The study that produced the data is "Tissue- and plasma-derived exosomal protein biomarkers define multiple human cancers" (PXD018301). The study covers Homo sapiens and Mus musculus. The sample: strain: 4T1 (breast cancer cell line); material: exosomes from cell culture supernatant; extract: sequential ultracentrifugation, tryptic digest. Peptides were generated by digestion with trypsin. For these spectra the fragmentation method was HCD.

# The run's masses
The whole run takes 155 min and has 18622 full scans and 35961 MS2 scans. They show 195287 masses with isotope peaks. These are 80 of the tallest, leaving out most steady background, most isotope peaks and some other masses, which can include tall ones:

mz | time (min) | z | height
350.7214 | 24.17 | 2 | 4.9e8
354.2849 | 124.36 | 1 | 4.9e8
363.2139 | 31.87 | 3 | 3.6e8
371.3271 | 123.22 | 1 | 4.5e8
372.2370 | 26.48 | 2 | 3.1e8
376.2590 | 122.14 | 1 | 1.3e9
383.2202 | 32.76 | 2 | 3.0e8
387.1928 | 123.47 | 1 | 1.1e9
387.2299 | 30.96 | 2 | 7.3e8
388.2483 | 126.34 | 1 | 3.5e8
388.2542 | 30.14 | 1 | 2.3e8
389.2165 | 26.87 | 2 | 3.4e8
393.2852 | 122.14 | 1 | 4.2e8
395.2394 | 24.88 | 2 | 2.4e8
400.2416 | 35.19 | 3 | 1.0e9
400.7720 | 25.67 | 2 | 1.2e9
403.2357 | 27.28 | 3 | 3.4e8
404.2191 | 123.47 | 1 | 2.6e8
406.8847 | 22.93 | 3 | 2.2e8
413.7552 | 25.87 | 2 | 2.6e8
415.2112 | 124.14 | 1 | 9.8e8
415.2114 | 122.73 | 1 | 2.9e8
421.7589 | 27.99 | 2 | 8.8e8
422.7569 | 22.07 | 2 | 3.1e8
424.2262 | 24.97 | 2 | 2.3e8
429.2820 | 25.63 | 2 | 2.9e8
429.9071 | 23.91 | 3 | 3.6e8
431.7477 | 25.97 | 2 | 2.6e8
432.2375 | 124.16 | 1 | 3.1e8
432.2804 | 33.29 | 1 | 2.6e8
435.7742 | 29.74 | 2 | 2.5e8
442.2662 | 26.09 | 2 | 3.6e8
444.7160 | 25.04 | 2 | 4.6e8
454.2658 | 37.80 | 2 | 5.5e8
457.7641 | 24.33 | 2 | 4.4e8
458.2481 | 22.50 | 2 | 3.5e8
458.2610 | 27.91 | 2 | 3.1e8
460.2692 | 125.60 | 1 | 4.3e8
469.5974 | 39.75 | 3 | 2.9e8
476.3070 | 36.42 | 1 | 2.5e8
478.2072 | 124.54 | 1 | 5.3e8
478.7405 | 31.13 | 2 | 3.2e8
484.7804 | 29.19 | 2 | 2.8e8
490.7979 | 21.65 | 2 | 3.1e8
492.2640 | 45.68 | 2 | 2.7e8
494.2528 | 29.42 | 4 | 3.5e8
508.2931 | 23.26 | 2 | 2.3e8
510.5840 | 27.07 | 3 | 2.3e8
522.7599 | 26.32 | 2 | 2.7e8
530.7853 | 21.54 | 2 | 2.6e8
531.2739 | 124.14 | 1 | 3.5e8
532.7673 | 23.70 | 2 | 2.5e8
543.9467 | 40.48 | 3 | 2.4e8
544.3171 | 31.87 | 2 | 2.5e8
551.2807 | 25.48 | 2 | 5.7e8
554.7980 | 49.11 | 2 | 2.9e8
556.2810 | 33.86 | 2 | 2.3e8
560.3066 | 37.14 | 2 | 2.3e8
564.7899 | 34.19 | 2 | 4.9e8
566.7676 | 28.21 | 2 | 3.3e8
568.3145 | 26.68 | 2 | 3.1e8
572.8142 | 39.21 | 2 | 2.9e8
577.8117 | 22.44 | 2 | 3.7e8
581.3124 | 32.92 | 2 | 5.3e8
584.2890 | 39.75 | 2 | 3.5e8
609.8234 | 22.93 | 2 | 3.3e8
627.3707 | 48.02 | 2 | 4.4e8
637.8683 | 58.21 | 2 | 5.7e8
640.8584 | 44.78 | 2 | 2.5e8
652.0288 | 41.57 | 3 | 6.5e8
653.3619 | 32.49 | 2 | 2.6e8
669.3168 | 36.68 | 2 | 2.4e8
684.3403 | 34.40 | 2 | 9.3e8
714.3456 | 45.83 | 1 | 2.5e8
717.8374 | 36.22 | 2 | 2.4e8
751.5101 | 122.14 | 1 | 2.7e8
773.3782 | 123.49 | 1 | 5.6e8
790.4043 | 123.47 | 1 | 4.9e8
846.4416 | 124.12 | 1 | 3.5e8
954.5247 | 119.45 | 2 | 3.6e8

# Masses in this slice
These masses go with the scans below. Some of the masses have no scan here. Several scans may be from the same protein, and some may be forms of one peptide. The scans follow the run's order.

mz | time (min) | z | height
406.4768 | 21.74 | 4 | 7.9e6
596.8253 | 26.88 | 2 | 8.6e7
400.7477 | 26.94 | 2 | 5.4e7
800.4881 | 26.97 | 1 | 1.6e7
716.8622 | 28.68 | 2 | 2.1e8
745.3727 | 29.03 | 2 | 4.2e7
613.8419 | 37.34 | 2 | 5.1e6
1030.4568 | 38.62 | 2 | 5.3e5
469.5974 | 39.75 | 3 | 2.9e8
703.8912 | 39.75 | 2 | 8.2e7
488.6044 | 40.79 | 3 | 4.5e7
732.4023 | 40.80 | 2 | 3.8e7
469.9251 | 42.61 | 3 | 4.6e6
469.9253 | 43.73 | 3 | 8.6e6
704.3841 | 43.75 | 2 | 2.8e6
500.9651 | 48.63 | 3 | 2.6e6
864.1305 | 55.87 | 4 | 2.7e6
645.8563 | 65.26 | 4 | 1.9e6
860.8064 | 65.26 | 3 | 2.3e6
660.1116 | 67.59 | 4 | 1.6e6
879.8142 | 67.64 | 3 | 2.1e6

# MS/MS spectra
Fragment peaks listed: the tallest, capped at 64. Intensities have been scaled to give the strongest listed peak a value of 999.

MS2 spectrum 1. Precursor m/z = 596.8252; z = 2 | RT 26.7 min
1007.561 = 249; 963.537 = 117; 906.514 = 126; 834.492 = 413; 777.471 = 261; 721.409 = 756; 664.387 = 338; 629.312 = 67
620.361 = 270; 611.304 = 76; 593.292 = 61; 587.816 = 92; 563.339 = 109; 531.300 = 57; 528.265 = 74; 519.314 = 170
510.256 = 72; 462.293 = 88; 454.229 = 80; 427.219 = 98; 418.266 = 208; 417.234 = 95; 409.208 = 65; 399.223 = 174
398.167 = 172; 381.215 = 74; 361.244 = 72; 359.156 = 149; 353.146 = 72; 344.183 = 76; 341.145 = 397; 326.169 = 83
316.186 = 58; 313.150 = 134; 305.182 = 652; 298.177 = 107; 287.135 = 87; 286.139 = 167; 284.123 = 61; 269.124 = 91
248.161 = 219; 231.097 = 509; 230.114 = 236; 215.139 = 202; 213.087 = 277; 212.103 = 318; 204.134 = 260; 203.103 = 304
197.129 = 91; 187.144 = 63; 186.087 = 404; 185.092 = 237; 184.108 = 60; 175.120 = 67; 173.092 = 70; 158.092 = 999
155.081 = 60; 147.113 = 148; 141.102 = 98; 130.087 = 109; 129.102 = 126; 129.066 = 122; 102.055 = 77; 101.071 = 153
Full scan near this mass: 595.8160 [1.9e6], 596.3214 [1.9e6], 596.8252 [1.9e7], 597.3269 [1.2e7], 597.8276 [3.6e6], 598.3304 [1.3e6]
Annotation: none
Likeliest peptide: unassigned

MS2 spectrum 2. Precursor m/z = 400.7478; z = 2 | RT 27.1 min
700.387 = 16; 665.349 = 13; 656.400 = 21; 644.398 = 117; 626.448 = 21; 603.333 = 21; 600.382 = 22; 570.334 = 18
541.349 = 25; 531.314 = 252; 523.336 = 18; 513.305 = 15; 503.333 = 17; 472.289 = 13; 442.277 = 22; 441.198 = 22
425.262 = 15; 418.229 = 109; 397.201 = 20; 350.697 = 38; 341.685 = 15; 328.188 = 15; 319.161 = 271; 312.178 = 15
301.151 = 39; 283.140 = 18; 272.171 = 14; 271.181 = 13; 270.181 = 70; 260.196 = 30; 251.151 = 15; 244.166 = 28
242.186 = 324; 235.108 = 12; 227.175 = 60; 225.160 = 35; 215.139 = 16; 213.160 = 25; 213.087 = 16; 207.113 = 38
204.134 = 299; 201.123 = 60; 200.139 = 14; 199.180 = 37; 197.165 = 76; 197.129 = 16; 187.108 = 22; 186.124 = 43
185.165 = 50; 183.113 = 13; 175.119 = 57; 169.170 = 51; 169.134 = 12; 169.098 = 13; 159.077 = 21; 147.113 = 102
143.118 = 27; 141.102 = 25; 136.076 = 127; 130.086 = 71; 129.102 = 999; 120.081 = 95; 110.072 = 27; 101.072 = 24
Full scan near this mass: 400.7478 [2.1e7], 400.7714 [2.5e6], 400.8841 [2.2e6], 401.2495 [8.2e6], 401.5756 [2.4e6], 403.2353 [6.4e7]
Annotation: 129.10 = a1 | 130.09 = y1-NH3 | 147.11 = y1 | 185.17 = internal LV-CO | 186.12 = y2-H2O | 187.11 = y2-NH3 | 199.18 = internal LL-CO | 204.13 = y2 | 213.16 = internal LV | 227.18 = internal LL | 242.19 = a2 | 270.18 = b2 | 301.15 = y3-H2O | 319.16 = y3 | 328.19 = internal LVD | 418.23 = y4 | 513.31 = y5-H2O | 531.31 = y5 | 644.40 = y6
Likeliest peptide: (cam)-VLLVDGK - 0.85
Source protein: Alpha-2-macroglobulin (A2M, Q7SIH1, Bos taurus), a common contaminant

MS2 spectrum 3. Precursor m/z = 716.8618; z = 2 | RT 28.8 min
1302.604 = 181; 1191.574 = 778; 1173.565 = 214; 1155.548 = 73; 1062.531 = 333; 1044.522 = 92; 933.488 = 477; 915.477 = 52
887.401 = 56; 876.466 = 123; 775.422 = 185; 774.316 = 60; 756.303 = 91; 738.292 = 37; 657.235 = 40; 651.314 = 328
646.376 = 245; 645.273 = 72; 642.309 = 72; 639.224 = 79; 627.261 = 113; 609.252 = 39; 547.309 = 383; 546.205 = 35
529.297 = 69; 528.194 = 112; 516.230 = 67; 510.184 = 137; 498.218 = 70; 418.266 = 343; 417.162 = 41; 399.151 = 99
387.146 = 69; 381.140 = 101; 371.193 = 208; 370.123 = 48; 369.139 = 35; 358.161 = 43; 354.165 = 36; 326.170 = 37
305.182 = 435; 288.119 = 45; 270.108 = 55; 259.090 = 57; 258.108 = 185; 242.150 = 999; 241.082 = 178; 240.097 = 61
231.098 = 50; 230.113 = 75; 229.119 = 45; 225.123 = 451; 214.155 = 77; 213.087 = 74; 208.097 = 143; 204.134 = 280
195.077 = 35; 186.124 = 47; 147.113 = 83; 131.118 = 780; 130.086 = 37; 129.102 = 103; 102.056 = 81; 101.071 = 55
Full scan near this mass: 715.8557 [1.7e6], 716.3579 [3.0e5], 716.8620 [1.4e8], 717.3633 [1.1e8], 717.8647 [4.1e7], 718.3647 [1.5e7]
Annotation: 101.07 = imm. Q | 102.06 = imm. E | 129.10 = y1-H2O | 130.09 = y1-NH3 | 147.11 = y1 | 186.12 = y2-H2O | 204.13 = y2 | 213.09 = internal TE-H2O | 214.16 = a2 | 225.12 = b2-NH3 | 229.12 = internal EV | 230.11 = internal QE-CO | 231.10 = internal TE | 240.10 = internal QE-H2O | 241.08 = internal EE-H2O | 242.15 = b2 | 258.11 = internal QE | 259.09 = internal EE | 270.11 = internal EGT-H2O | 288.12 = internal EGT | 305.18 = y3 | 354.17 = b3-NH3 | 358.16 = internal EVE | 371.19 = b3 | 417.16 = internal EEGT | 418.27 = y4 | 529.30 = y5-H2O | 547.31 = y5 | 646.38 = y6 | 651.31 = y12-H2O^2 | 775.42 = y7 | 876.47 = y8 | 915.48 = y9-H2O | 933.49 = y9 | 1044.52 = y10-H2O | 1062.53 = y10 | 1173.57 = y11-H2O | 1191.57 = y11 | 1302.60 = y12-NH3
Likeliest peptide: IQEEGTEVELTGK - 0.99
Source protein: Alpha-2-macroglobulin (A2M, Q7SIH1, Bos taurus), a common contaminant

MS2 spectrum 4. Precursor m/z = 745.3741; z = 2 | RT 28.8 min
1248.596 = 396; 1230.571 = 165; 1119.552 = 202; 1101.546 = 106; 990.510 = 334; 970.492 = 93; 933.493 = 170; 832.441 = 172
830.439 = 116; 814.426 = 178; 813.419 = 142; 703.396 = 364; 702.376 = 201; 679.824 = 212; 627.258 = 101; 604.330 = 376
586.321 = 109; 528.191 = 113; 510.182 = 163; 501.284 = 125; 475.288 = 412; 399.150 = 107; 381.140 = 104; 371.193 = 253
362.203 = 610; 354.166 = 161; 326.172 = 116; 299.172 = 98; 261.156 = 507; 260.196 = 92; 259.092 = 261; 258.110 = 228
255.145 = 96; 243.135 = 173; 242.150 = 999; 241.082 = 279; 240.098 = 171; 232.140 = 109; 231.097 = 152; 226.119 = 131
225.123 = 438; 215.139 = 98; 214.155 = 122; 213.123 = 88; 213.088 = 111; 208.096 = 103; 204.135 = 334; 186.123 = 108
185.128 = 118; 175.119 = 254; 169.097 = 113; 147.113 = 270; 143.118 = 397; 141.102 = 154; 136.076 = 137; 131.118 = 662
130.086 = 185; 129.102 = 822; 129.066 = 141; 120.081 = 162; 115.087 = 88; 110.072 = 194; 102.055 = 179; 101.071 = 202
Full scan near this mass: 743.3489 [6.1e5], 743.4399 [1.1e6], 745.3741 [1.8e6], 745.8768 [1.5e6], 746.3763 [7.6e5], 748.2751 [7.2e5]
Annotation: none
Likeliest peptide: unknown

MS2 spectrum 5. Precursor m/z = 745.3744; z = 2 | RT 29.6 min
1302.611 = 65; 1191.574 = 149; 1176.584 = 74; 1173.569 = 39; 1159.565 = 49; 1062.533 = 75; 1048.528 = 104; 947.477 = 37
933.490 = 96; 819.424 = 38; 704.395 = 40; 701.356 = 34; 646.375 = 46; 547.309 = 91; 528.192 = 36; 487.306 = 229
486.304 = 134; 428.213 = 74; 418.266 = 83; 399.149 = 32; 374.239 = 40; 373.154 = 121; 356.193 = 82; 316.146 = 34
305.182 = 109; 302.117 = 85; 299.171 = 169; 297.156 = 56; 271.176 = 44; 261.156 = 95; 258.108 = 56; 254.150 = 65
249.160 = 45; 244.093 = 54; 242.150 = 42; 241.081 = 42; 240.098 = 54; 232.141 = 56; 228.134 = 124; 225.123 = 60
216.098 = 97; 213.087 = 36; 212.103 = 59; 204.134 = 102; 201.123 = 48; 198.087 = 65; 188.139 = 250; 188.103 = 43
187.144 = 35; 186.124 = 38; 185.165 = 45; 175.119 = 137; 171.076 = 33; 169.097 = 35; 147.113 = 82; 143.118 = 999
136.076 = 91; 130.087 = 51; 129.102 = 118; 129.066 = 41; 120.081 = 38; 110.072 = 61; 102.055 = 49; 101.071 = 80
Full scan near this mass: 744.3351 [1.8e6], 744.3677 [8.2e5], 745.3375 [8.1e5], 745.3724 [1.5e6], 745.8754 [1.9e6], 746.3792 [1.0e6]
Compared with scan 3, the neutral mass is about 57.03 Da heavier. Shared peaks include scan 3's y2, y3, y4, y5, y6, y9, y10 and y11. Moved by the same mass: that scan's b2 to 299.17, b3 to 428.21.
Annotation: 101.07 = imm. Q | 102.06 = imm. E | 129.10 = y1-H2O | 130.09 = y1-NH3 | 143.12 = a1 | 147.11 = y1 | 186.12 = y2-H2O | 204.13 = y2 | 240.10 = internal QE-H2O | 258.11 = internal QE | 271.18 = a2 | 299.17 = b2 | 305.18 = y3 | 418.27 = y4 | 428.21 = b3 | 547.31 = y5 | 646.38 = y6 | 933.49 = y9 | 1062.53 = y10 | 1173.57 = y11-H2O | 1191.57 = y11 | 1302.61 = y12-NH3
Likeliest peptide: (cam)-IQEEGTEVELTGK - 0.75
Source protein: Alpha-2-macroglobulin (A2M, Q7SIH1, Bos taurus), a common contaminant, if the peptide is right

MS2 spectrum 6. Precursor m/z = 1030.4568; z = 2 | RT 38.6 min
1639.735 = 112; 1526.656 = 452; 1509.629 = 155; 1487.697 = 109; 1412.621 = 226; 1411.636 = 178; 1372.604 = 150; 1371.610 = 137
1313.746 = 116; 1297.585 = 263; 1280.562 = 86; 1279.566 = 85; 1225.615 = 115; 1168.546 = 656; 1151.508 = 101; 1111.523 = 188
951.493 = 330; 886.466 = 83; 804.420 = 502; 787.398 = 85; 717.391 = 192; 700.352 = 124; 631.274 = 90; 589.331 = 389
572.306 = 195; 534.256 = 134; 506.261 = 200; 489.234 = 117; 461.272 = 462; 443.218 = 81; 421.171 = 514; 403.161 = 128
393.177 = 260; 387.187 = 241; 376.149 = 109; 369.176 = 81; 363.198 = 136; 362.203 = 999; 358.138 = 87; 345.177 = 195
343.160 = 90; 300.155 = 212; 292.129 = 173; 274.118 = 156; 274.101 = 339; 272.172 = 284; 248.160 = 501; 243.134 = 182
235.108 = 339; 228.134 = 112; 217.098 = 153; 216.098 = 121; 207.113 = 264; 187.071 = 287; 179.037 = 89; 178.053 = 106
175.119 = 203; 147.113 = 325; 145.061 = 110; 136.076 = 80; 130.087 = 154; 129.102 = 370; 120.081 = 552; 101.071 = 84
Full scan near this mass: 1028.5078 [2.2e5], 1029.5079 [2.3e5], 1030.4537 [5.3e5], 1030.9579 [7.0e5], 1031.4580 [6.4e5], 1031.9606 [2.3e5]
Annotation: 101.07 = imm. Q | 120.08 = imm. F | 129.10 = y1-H2O | 130.09 = y1-NH3 | 145.06 = internal SG | 147.11 = y1 | 187.07 = internal GE | 207.11 = a2 | 216.10 = internal SQ | 217.10 = b2-H2O | 228.13 = internal LN | 235.11 = b2 | 243.13 = internal EL | 248.16 = y2 | 274.10 = internal SGE | 274.12 = b3-H2O | 292.13 = b3 | 300.16 = internal GEL | 343.16 = internal LNN(deam) | 345.18 = y3-NH3 | 362.20 = y3 | 387.19 = internal SGEL | 393.18 = a4 | 403.16 = b4-H2O | 421.17 = b4 | 461.27 = y4 | 506.26 = a5 | 534.26 = b5 | 572.31 = y5-NH3 | 589.33 = y5 | 631.27 = b6-NH3 | 717.39 = y6 | 787.40 = y7-NH3 | 804.42 = y7 | 951.49 = y8 | 1111.52 = y9 | 1151.51 = y10-NH3 | 1168.55 = y10 | 1279.57 = y11-H2O | 1280.56 = y11-NH3 | 1297.59 = y11 | 1412.62 = y12 | 1509.63 = y13-NH3 | 1526.66 = y13 | 1639.74 = y14
Likeliest peptide: FSGELNN(deam)EGC(cam)FSQQVNTK - 0.70; else FSGELN(deam)NEGC(cam)FSQQVNTK - 0.30
The peaks do not settle the modification site.
Source protein: Alpha-2-macroglobulin (A2M, Q7SIH1, Bos taurus), a common contaminant

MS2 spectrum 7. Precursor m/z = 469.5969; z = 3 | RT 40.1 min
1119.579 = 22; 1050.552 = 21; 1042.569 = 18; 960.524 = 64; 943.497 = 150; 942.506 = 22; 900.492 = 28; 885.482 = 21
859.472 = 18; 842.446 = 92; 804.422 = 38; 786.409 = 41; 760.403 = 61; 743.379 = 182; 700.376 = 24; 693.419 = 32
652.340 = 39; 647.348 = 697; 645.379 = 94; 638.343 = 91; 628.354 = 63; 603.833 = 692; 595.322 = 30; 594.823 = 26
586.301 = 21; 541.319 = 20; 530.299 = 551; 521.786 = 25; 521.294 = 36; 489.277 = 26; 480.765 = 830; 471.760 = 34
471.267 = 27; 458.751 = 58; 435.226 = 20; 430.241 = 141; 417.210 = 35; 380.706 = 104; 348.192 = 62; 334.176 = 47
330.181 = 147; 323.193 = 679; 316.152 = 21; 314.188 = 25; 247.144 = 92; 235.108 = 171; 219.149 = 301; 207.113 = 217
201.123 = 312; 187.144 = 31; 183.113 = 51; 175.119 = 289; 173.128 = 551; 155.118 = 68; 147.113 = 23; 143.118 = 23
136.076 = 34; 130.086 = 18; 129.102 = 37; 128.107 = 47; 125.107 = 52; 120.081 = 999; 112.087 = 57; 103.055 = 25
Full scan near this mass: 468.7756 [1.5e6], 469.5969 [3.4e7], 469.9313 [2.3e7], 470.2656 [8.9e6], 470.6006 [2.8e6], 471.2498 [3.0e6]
Annotation: 112.09 = imm. R-NH3 | 120.08 = imm. F | 173.13 = a2 | 175.12 = y1 | 183.11 = b2-H2O | 201.12 = b2 | 207.11 = internal SF-CO | 219.15 = internal FV-CO | 235.11 = internal SF | 247.14 = internal FV | 316.15 = internal TVD | 323.19 = y5^2 | 330.18 = b3-H2O | 334.18 = internal SFV | 348.19 = b3 | 380.71 = y6^2 | 430.24 = y7^2 | 435.23 = internal SFVT | 471.27 = internal SNLR | 471.76 = y8-H2O^2 | 480.77 = y8^2 | 521.29 = y9-H2O^2 | 521.79 = y9-NH3^2 | 530.30 = y9^2 | 541.32 = y4-NH3 | 594.82 = y10-H2O^2 | 595.32 = y10-NH3^2 | 603.83 = y10^2 | 628.35 = y5-NH3 | 638.34 = y11-H2O^2 | 645.38 = y5 | 647.35 = y11^2 | 743.38 = y6-NH3 | 760.40 = y6 | 842.45 = y7-NH3 | 859.47 = y7 | 942.51 = y8-H2O | 943.50 = y8-NH3 | 960.52 = y8 | 1042.57 = y9-NH3
Likeliest peptide: LSFVTVDSNLRR - 0.99
Source protein: Alpha-2-macroglobulin (A2M, Q7SIH1, Bos taurus), a common contaminant

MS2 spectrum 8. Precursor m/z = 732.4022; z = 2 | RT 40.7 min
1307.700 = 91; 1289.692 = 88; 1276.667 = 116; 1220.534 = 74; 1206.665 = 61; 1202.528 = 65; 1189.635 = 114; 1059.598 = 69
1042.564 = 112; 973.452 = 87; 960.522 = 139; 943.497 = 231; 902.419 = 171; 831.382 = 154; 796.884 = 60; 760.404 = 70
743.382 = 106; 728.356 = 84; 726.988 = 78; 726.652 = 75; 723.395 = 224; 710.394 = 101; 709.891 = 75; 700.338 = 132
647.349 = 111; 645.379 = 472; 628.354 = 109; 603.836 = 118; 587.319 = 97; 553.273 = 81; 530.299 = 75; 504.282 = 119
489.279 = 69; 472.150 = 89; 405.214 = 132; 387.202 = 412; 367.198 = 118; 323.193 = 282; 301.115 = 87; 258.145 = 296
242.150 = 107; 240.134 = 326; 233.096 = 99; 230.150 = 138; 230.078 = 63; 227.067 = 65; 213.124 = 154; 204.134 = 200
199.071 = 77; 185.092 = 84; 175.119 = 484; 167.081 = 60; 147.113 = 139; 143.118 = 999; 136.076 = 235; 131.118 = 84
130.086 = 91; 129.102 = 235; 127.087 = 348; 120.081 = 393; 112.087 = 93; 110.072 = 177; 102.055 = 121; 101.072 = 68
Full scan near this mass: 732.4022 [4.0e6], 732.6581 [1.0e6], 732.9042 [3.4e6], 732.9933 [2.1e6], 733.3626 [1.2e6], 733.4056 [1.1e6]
Relative to scan 7, this peptide measures about 57.02 Da heavier. The peaks in common include scan 7's y1, y5, y6, y8, y9^2, y10^2 and y11^2. Shifted by that mass: that scan's b2 to 258.15, b3 to 405.21.
Annotation: 112.09 = imm. R-NH3 | 120.08 = imm. F | 143.12 = a1 | 175.12 = y1 | 230.15 = a2 | 240.13 = b2-H2O | 258.15 = b2 | 387.20 = b3-H2O | 405.21 = b3 | 504.28 = b4 | 530.30 = y9^2 | 587.32 = b5-H2O | 603.84 = y10^2 | 628.35 = y5-NH3 | 645.38 = y5 | 647.35 = y11^2 | 723.40 = prec-H2O^2 | 743.38 = y6-NH3 | 760.40 = y6 | 943.50 = y8-NH3 | 960.52 = y8 | 1042.56 = y9-NH3 | 1059.60 = y9 | 1189.64 = y10-NH3 | 1206.67 = y10 | 1276.67 = y11-NH3 | 1289.69 = b11
Likeliest peptide: (cam)-LSFVTVDSNLRR - 0.90
Source protein: Alpha-2-macroglobulin (A2M, Q7SIH1, Bos taurus), a common contaminant

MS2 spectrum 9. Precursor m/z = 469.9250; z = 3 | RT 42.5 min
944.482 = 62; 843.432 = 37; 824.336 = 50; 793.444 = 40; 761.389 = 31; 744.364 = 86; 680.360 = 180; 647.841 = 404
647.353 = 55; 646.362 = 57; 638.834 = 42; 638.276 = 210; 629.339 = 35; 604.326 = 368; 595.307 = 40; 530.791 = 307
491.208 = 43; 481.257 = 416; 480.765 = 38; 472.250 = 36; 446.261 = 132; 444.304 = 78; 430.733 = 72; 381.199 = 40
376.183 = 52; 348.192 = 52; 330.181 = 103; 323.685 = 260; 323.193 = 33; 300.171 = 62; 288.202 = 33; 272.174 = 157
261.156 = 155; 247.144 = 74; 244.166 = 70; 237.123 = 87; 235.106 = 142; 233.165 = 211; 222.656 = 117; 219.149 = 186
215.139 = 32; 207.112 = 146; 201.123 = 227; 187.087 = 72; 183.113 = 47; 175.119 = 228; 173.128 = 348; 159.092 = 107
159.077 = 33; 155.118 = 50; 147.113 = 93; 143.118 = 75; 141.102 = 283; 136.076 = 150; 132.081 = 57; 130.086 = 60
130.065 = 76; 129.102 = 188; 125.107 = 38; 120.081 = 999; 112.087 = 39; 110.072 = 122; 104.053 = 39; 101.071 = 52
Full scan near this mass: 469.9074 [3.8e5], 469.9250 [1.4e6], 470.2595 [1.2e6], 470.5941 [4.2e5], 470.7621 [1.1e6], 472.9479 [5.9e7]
Against scan 7, this peptide measures about 0.98 Da heavier. Recurring here: scan 7's b2, b3 and y1. Shifted by that mass, divided by the ion's charge: scan 7's y5 to 646.36, y5^2 to 323.69, y6 to 761.39, y6^2 to 381.20, y7^2 to 430.73.
Annotation: 112.09 = imm. R-NH3 | 120.08 = imm. F | 173.13 = a2 | 175.12 = y1 | 183.11 = b2-H2O | 201.12 = b2 | 207.11 = internal SF-CO | 219.15 = internal FV-CO | 222.66 = y3^2 | 235.11 = internal SF | 247.14 = internal FV | 323.69 = y5^2 | 330.18 = b3-H2O | 348.19 = b3 | 381.20 = y6^2 | 430.73 = y7^2 | 444.30 = y3 | 472.25 = y8-H2O^2 | 481.26 = y8^2 | 530.79 = y9^2 | 604.33 = y10^2 | 629.34 = y5-NH3 | 638.83 = y11-H2O^2 | 646.36 = y5 | 647.84 = y11^2 | 744.36 = y6-NH3 | 761.39 = y6 | 843.43 = y7-NH3 | 944.48 = y8-NH3
Likeliest peptide: LSFVTVDSN(deam)LRR - 0.98
Source protein: Alpha-2-macroglobulin (A2M, Q7SIH1, Bos taurus), a common contaminant

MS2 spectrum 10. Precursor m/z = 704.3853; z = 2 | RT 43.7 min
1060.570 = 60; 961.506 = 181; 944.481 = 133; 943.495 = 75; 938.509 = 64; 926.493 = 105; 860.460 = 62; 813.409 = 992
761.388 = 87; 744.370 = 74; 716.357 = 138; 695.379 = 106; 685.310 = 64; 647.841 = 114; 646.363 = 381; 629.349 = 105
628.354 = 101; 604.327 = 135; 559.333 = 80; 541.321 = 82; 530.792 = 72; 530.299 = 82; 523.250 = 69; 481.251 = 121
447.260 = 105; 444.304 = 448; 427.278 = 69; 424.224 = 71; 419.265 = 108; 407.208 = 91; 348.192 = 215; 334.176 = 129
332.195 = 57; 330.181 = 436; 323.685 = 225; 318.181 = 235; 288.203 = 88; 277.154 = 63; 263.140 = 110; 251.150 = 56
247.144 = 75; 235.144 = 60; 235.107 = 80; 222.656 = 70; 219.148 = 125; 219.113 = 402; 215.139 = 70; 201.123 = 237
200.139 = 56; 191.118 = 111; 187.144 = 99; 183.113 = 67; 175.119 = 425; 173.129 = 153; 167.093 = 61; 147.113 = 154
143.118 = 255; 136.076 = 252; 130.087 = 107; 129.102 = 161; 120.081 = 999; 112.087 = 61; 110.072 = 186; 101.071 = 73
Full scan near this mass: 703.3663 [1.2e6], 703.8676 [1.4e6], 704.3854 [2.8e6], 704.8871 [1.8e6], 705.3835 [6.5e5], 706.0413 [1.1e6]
The same neutral mass as scan 9, at another charge. Shared peaks include that scan's y1, y3, y5, y6, y8^2, y9^2, y10^2 and y11^2.
Annotation: 112.09 = imm. R-NH3 | 120.08 = imm. F | 173.13 = a2 | 175.12 = y1 | 183.11 = b2-H2O | 201.12 = b2 | 219.15 = internal FV-CO | 235.11 = internal SF | 247.14 = internal FV | 330.18 = b3-H2O | 334.18 = internal SFV | 348.19 = b3 | 419.27 = a4 | 427.28 = y3-NH3 | 444.30 = y3 | 447.26 = b4 | 481.25 = y8^2 | 530.30 = b5-H2O | 530.79 = y9^2 | 541.32 = y4-H2O | 559.33 = y4 | 604.33 = y10^2 | 628.35 = y5-H2O | 646.36 = y5 | 647.84 = y11^2 | 695.38 = prec-H2O^2 | 744.37 = y6-NH3 | 761.39 = y6 | 860.46 = y7 | 943.50 = y8-H2O | 944.48 = y8-NH3 | 961.51 = y8 | 1060.57 = y9
Likeliest peptide: LSFVTVDSN(deam)LRR - 0.98
Source protein: Alpha-2-macroglobulin (A2M, Q7SIH1, Bos taurus), a common contaminant

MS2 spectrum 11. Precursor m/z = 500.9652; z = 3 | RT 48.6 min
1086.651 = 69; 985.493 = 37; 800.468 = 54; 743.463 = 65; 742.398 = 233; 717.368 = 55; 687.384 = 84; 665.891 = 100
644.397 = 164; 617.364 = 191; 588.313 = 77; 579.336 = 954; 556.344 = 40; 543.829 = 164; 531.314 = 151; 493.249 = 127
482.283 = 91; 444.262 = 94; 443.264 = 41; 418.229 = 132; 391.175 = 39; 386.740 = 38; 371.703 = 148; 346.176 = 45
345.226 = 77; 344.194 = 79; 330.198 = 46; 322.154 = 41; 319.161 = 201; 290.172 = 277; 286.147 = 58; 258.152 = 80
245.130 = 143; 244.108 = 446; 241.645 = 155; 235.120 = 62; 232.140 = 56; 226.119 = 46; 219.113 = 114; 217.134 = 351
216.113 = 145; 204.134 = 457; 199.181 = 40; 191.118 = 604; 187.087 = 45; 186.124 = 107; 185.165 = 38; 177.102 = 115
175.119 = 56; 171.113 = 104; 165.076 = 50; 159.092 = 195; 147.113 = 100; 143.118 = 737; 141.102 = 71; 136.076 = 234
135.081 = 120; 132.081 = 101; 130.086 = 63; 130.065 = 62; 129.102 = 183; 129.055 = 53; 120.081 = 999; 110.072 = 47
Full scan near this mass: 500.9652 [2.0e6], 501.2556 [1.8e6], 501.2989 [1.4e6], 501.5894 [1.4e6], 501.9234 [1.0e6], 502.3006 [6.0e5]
Compared with scan 2, the neutral mass is about 700.39 Da heavier. Recurring here: scan 2's y1, y2, y3, y4, y5 and y6.
Annotation: 120.08 = imm. F | 129.10 = y1-H2O | 130.09 = y1-NH3 | 143.12 = a2 | 147.11 = y1 | 171.11 = b2 | 186.12 = y2-H2O | 204.13 = y2 | 319.16 = y3 | 344.19 = internal TGK(cam) | 346.18 = internal PFT | 418.23 = y4 | 443.26 = internal TGK(cam)V | 444.26 = y12^3 | 531.31 = y5 | 543.83 = y10^2 | 588.31 = internal PFTGK(cam) | 617.36 = y11^2 | 644.40 = y6 | 665.89 = y12^2 | 687.38 = internal PFTGK(cam)V | 743.46 = y7 | 1086.65 = y10
Likeliest peptide: GIPFTGK(cam)VLLVDGK - 0.70
Source protein: Alpha-2-macroglobulin (A2M, Q7SIH1, Bos taurus), a common contaminant, if the peptide is right

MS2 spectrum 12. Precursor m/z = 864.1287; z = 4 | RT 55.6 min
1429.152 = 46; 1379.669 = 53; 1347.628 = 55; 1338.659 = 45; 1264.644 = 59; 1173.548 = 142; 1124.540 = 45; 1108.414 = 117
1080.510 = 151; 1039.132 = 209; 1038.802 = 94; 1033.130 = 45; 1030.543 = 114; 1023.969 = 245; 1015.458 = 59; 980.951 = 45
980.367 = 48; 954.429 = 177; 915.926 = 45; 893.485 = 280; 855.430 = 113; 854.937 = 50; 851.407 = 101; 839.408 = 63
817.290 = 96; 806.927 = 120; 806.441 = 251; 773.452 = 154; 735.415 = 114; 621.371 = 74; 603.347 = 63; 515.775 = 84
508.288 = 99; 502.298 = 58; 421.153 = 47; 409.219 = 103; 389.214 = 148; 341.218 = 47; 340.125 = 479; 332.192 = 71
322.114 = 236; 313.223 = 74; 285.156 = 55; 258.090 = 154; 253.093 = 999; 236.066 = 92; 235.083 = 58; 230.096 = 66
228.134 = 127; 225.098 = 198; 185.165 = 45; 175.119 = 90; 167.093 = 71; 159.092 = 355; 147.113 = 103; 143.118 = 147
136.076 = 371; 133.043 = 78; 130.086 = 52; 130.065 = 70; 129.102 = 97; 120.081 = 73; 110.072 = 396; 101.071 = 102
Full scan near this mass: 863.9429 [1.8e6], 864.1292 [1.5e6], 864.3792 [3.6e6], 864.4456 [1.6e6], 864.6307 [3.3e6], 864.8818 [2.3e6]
Annotation: 101.07 = imm. Q | 110.07 = imm. H | 120.08 = imm. F | 133.04 = imm. C(cam) | 136.08 = imm. Y | 159.09 = imm. W | 175.12 = y1 | 225.10 = a2 | 228.13 = internal NL | 230.10 = internal PC(cam)-CO | 235.08 = b2-H2O | 253.09 = b2 | 258.09 = internal PC(cam) | 322.11 = b3-H2O | 340.13 = b3 | 409.22 = y3 | 421.15 = internal PC(cam)Y | 508.29 = y4 | 515.78 = y9^2 | 621.37 = y5 | 735.42 = y6 | 817.29 = b7 | 851.41 = y14^2 | 893.49 = y8 | 915.93 = y15^2 | 1015.46 = y17-NH3^2 | 1023.97 = y17^2 | 1030.54 = y9 | 1038.80 = y25^3 | 1039.13 = y25^3 M+1 | 1080.51 = y18^2 | 1108.41 = b9 | 1173.55 = y19^2 | 1264.64 = y11 | 1347.63 = y22^2 | 1379.67 = y12 | 1429.15 = y23^2
Likeliest peptide: DHSPC(cam)YGYQWLSEEH(cam)QDAYHSANLVFSR - 0.65
Source protein: Alpha-2-macroglobulin (A2M, Q7SIH1, Bos taurus), a common contaminant, if the peptide is right

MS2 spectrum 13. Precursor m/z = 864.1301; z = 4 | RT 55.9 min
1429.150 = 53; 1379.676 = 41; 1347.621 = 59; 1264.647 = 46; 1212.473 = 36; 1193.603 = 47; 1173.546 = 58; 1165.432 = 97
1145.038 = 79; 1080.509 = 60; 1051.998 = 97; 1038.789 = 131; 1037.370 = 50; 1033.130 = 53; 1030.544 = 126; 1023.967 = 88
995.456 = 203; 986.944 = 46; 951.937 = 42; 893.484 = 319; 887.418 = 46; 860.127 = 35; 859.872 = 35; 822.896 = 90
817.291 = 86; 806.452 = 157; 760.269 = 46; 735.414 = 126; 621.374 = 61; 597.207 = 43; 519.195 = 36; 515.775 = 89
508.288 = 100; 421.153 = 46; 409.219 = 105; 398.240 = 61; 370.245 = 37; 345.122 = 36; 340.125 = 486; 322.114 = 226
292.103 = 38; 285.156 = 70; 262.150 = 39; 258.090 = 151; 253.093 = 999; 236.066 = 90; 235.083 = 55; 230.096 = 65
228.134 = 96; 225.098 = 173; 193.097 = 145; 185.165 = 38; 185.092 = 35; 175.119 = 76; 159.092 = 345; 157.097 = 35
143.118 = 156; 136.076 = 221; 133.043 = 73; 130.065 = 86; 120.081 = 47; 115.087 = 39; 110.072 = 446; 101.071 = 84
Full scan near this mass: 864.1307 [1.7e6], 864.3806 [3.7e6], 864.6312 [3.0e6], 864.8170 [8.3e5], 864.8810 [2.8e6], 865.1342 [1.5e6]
Annotation: none
Likeliest peptide: unknown

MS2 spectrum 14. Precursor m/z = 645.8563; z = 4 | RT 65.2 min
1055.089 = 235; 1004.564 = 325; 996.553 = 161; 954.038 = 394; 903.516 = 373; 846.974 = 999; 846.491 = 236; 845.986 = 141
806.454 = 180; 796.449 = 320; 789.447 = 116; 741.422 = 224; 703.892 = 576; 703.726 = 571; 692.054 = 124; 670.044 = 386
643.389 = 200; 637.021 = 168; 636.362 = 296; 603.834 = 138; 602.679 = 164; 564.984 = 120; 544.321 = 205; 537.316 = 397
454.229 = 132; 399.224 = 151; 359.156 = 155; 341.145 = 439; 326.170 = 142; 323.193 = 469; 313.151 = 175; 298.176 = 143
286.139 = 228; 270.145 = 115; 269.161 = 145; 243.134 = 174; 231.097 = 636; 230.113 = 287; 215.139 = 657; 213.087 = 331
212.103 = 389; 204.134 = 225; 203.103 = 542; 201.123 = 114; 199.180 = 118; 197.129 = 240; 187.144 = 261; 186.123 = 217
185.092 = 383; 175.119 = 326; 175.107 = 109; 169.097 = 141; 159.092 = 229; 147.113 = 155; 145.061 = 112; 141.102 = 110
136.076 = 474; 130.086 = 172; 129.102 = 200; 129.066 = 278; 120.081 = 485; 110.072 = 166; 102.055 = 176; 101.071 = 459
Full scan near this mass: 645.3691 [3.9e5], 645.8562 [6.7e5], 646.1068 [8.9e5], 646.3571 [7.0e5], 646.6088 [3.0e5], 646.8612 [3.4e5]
Relative to scan 7, this peptide measures about 1173.63 Da heavier. Shared peaks include that scan's y1, y5^2 and y10^2.
Annotation: 101.07 = a2 | 102.06 = imm. E | 120.08 = imm. F | 129.07 = b2 | 175.11 = internal TT-CO | 175.12 = y1 | 185.09 = internal TT-H2O | 187.14 = internal IT-CO | 197.13 = internal IT-H2O | 201.12 = internal LS | 203.10 = internal TT | 212.10 = b3-H2O | 213.09 = internal TE-H2O | 215.14 = internal IT | 230.11 = b3 | 231.10 = internal TE | 243.13 = internal EI | 323.19 = y5^2 | 341.15 = b4-H2O | 359.16 = b4 | 454.23 = b5-H2O | 564.98 = y14^3 | 602.68 = y15^3 | 603.83 = y10^2 | 636.36 = y16^3 | 670.04 = y17^3 | 703.73 = y18^3 | 703.89 = y12^2 | 741.42 = y19^3 | 796.45 = y13^2 | 846.97 = y14^2 | 903.52 = y15^2 | 954.04 = y16^2 | 1004.56 = y17^2 | 1055.09 = y18^2
Likeliest peptide: GATEITTTITK(cam)LSFVTVDSNLRR - 0.90
Source protein: Alpha-2-macroglobulin (A2M, Q7SIH1, Bos taurus), a common contaminant

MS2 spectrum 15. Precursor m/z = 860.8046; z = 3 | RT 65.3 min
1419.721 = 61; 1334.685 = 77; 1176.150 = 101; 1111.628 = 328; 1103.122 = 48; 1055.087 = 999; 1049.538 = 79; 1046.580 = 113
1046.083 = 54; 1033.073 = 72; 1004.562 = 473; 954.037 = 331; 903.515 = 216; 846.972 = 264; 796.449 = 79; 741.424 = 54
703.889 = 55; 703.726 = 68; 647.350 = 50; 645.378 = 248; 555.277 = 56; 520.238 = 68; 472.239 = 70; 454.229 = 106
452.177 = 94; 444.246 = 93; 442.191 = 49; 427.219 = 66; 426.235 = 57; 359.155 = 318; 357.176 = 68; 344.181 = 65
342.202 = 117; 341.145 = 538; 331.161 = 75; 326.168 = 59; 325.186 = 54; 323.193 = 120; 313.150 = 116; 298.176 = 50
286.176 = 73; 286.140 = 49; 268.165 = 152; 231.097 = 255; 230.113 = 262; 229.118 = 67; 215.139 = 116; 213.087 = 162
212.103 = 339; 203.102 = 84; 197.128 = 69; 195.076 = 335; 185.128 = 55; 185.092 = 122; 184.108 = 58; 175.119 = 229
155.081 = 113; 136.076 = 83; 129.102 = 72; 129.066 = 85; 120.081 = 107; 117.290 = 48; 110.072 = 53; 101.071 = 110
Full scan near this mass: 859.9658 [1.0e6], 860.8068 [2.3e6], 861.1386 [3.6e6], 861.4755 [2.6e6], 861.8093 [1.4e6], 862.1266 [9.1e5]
The same neutral mass as scan 14, at another charge and at about the same time. The peaks in common include scan 14's y5^2, y12^2, y13^2, y14^2, y15^2, y16^2, y17^2 and y18^2.
Annotation: 101.07 = a2 | 120.08 = imm. F | 129.07 = b2 | 175.12 = y1 | 185.09 = internal TT-H2O | 197.13 = internal IT-H2O | 203.10 = internal TT | 212.10 = b3-H2O | 213.09 = internal TE-H2O | 215.14 = internal IT | 230.11 = b3 | 231.10 = internal TE | 323.19 = y5^2 | 326.17 = internal TEI-H2O | 331.16 = a4 | 341.15 = b4-H2O | 344.18 = internal TEI | 359.16 = b4 | 444.25 = a5 | 454.23 = b5-H2O | 472.24 = b5 | 555.28 = b6-H2O | 645.38 = y5 | 647.35 = y11^2 | 703.89 = y12^2 | 796.45 = y13^2 | 846.97 = y14^2 | 903.52 = y15^2 | 954.04 = y16^2 | 1004.56 = y17^2 | 1046.08 = y18-H2O^2 | 1046.58 = y18-NH3^2 | 1055.09 = y18^2 | 1103.12 = y19-NH3^2 | 1111.63 = y19^2 | 1176.15 = y20^2
Likeliest peptide: GATEITTTITK(cam)LSFVTVDSNLRR - 0.90
Source protein: Alpha-2-macroglobulin (A2M, Q7SIH1, Bos taurus), a common contaminant

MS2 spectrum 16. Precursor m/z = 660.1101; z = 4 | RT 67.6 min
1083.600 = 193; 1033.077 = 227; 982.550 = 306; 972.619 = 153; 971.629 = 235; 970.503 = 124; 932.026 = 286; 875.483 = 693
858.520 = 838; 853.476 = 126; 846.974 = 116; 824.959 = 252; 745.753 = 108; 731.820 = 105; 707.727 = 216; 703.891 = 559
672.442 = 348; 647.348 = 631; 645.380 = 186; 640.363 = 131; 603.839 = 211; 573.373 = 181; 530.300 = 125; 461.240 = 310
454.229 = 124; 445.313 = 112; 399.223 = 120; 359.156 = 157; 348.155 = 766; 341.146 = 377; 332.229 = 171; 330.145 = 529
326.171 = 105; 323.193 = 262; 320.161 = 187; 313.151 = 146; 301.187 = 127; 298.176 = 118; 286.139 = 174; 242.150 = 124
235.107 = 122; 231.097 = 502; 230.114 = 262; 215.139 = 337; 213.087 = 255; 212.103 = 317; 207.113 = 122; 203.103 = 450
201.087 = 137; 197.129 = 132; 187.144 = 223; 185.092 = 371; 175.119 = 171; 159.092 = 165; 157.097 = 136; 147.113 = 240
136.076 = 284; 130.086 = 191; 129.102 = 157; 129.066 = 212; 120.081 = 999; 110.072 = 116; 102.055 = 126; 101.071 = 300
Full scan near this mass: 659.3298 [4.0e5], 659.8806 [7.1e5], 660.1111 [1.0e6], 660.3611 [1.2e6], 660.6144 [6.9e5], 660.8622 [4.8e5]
Relative to scan 14, the neutral mass is about 57.02 Da heavier. The peaks in common include scan 14's b2, b3, b4, y1, y5^2, y10^2 and y12^2. Moved by the same mass, divided by the ion's charge: scan 14's y13^2 to 824.96, y14^2 to 875.48, y15^2 to 932.03, y16^2 to 982.55, y17^2 to 1033.08.
Annotation: 101.07 = a2 | 102.06 = imm. E | 120.08 = imm. F | 129.07 = b2 | 175.12 = y1 | 185.09 = internal TT-H2O | 187.14 = internal IT-CO | 197.13 = internal IT-H2O | 203.10 = internal TT | 207.11 = internal SF-CO | 212.10 = b3-H2O | 213.09 = internal TE-H2O | 215.14 = internal IT | 230.11 = b3 | 231.10 = internal TE | 235.11 = internal SF | 323.19 = y5^2 | 341.15 = b4-H2O | 359.16 = b4 | 454.23 = b5-H2O | 530.30 = y9^2 | 603.84 = y10^2 | 645.38 = y5 | 647.35 = y11^2 | 703.89 = y12^2 | 824.96 = y13^2 | 875.48 = y14^2 | 932.03 = y15^2 | 982.55 = y16^2 | 1033.08 = y17^2 | 1083.60 = y18^2
Likeliest peptide: GATEITTTITK(glut)LSFVTVDSNLRR - 0.90
Source protein: Alpha-2-macroglobulin (A2M, Q7SIH1, Bos taurus), a common contaminant

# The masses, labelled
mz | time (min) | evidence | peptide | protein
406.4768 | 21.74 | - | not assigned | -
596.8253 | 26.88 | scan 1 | not assigned | -
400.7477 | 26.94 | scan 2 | (cam)-VLLVDGK | A2M of Bos taurus, a contaminant
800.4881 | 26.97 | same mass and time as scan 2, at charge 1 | (cam)-VLLVDGK | A2M of Bos taurus, a contaminant
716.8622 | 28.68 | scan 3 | IQEEGTEVELTGK | A2M of Bos taurus, a contaminant
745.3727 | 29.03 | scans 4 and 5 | (cam)-IQEEGTEVELTGK (uncertain) | A2M of Bos taurus, a contaminant, if the peptide is right
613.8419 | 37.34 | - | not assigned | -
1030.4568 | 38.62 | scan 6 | FSGELNN(deam)EGC(cam)FSQQVNTK (site uncertain) | A2M of Bos taurus, a contaminant
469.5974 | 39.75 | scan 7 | LSFVTVDSNLRR | A2M of Bos taurus, a contaminant
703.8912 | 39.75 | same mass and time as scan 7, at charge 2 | LSFVTVDSNLRR | A2M of Bos taurus, a contaminant
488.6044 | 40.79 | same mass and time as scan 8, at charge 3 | (cam)-LSFVTVDSNLRR | A2M of Bos taurus, a contaminant
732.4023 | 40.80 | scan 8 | (cam)-LSFVTVDSNLRR | A2M of Bos taurus, a contaminant
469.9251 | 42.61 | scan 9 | LSFVTVDSN(deam)LRR | A2M of Bos taurus, a contaminant
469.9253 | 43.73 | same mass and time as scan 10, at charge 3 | LSFVTVDSN(deam)LRR | A2M of Bos taurus, a contaminant
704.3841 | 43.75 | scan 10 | LSFVTVDSN(deam)LRR | A2M of Bos taurus, a contaminant
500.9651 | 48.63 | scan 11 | GIPFTGK(cam)VLLVDGK (uncertain) | A2M of Bos taurus, a contaminant, if the peptide is right
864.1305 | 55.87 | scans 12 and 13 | DHSPC(cam)YGYQWLSEEH(cam)QDAYHSANLVFSR (uncertain) | A2M of Bos taurus, a contaminant, if the peptide is right
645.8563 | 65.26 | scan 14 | GATEITTTITK(cam)LSFVTVDSNLRR | A2M of Bos taurus, a contaminant
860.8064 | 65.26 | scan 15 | GATEITTTITK(cam)LSFVTVDSNLRR | A2M of Bos taurus, a contaminant
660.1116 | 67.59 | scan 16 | GATEITTTITK(glut)LSFVTVDSNLRR | A2M of Bos taurus, a contaminant
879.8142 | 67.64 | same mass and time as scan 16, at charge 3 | GATEITTTITK(glut)LSFVTVDSNLRR | A2M of Bos taurus, a contaminant

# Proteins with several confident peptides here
- Scans 2, 3, 6, 7, 8, 9, 10, 14, 15 and 16: 5 peptides of Alpha-2-macroglobulin (A2M, Q7SIH1, Bos taurus), a common contaminant. These scans cover residues 290-307, 326-361 and 369-375 of its 1510 residues. Scans 5, 11 and 12 may belong here too.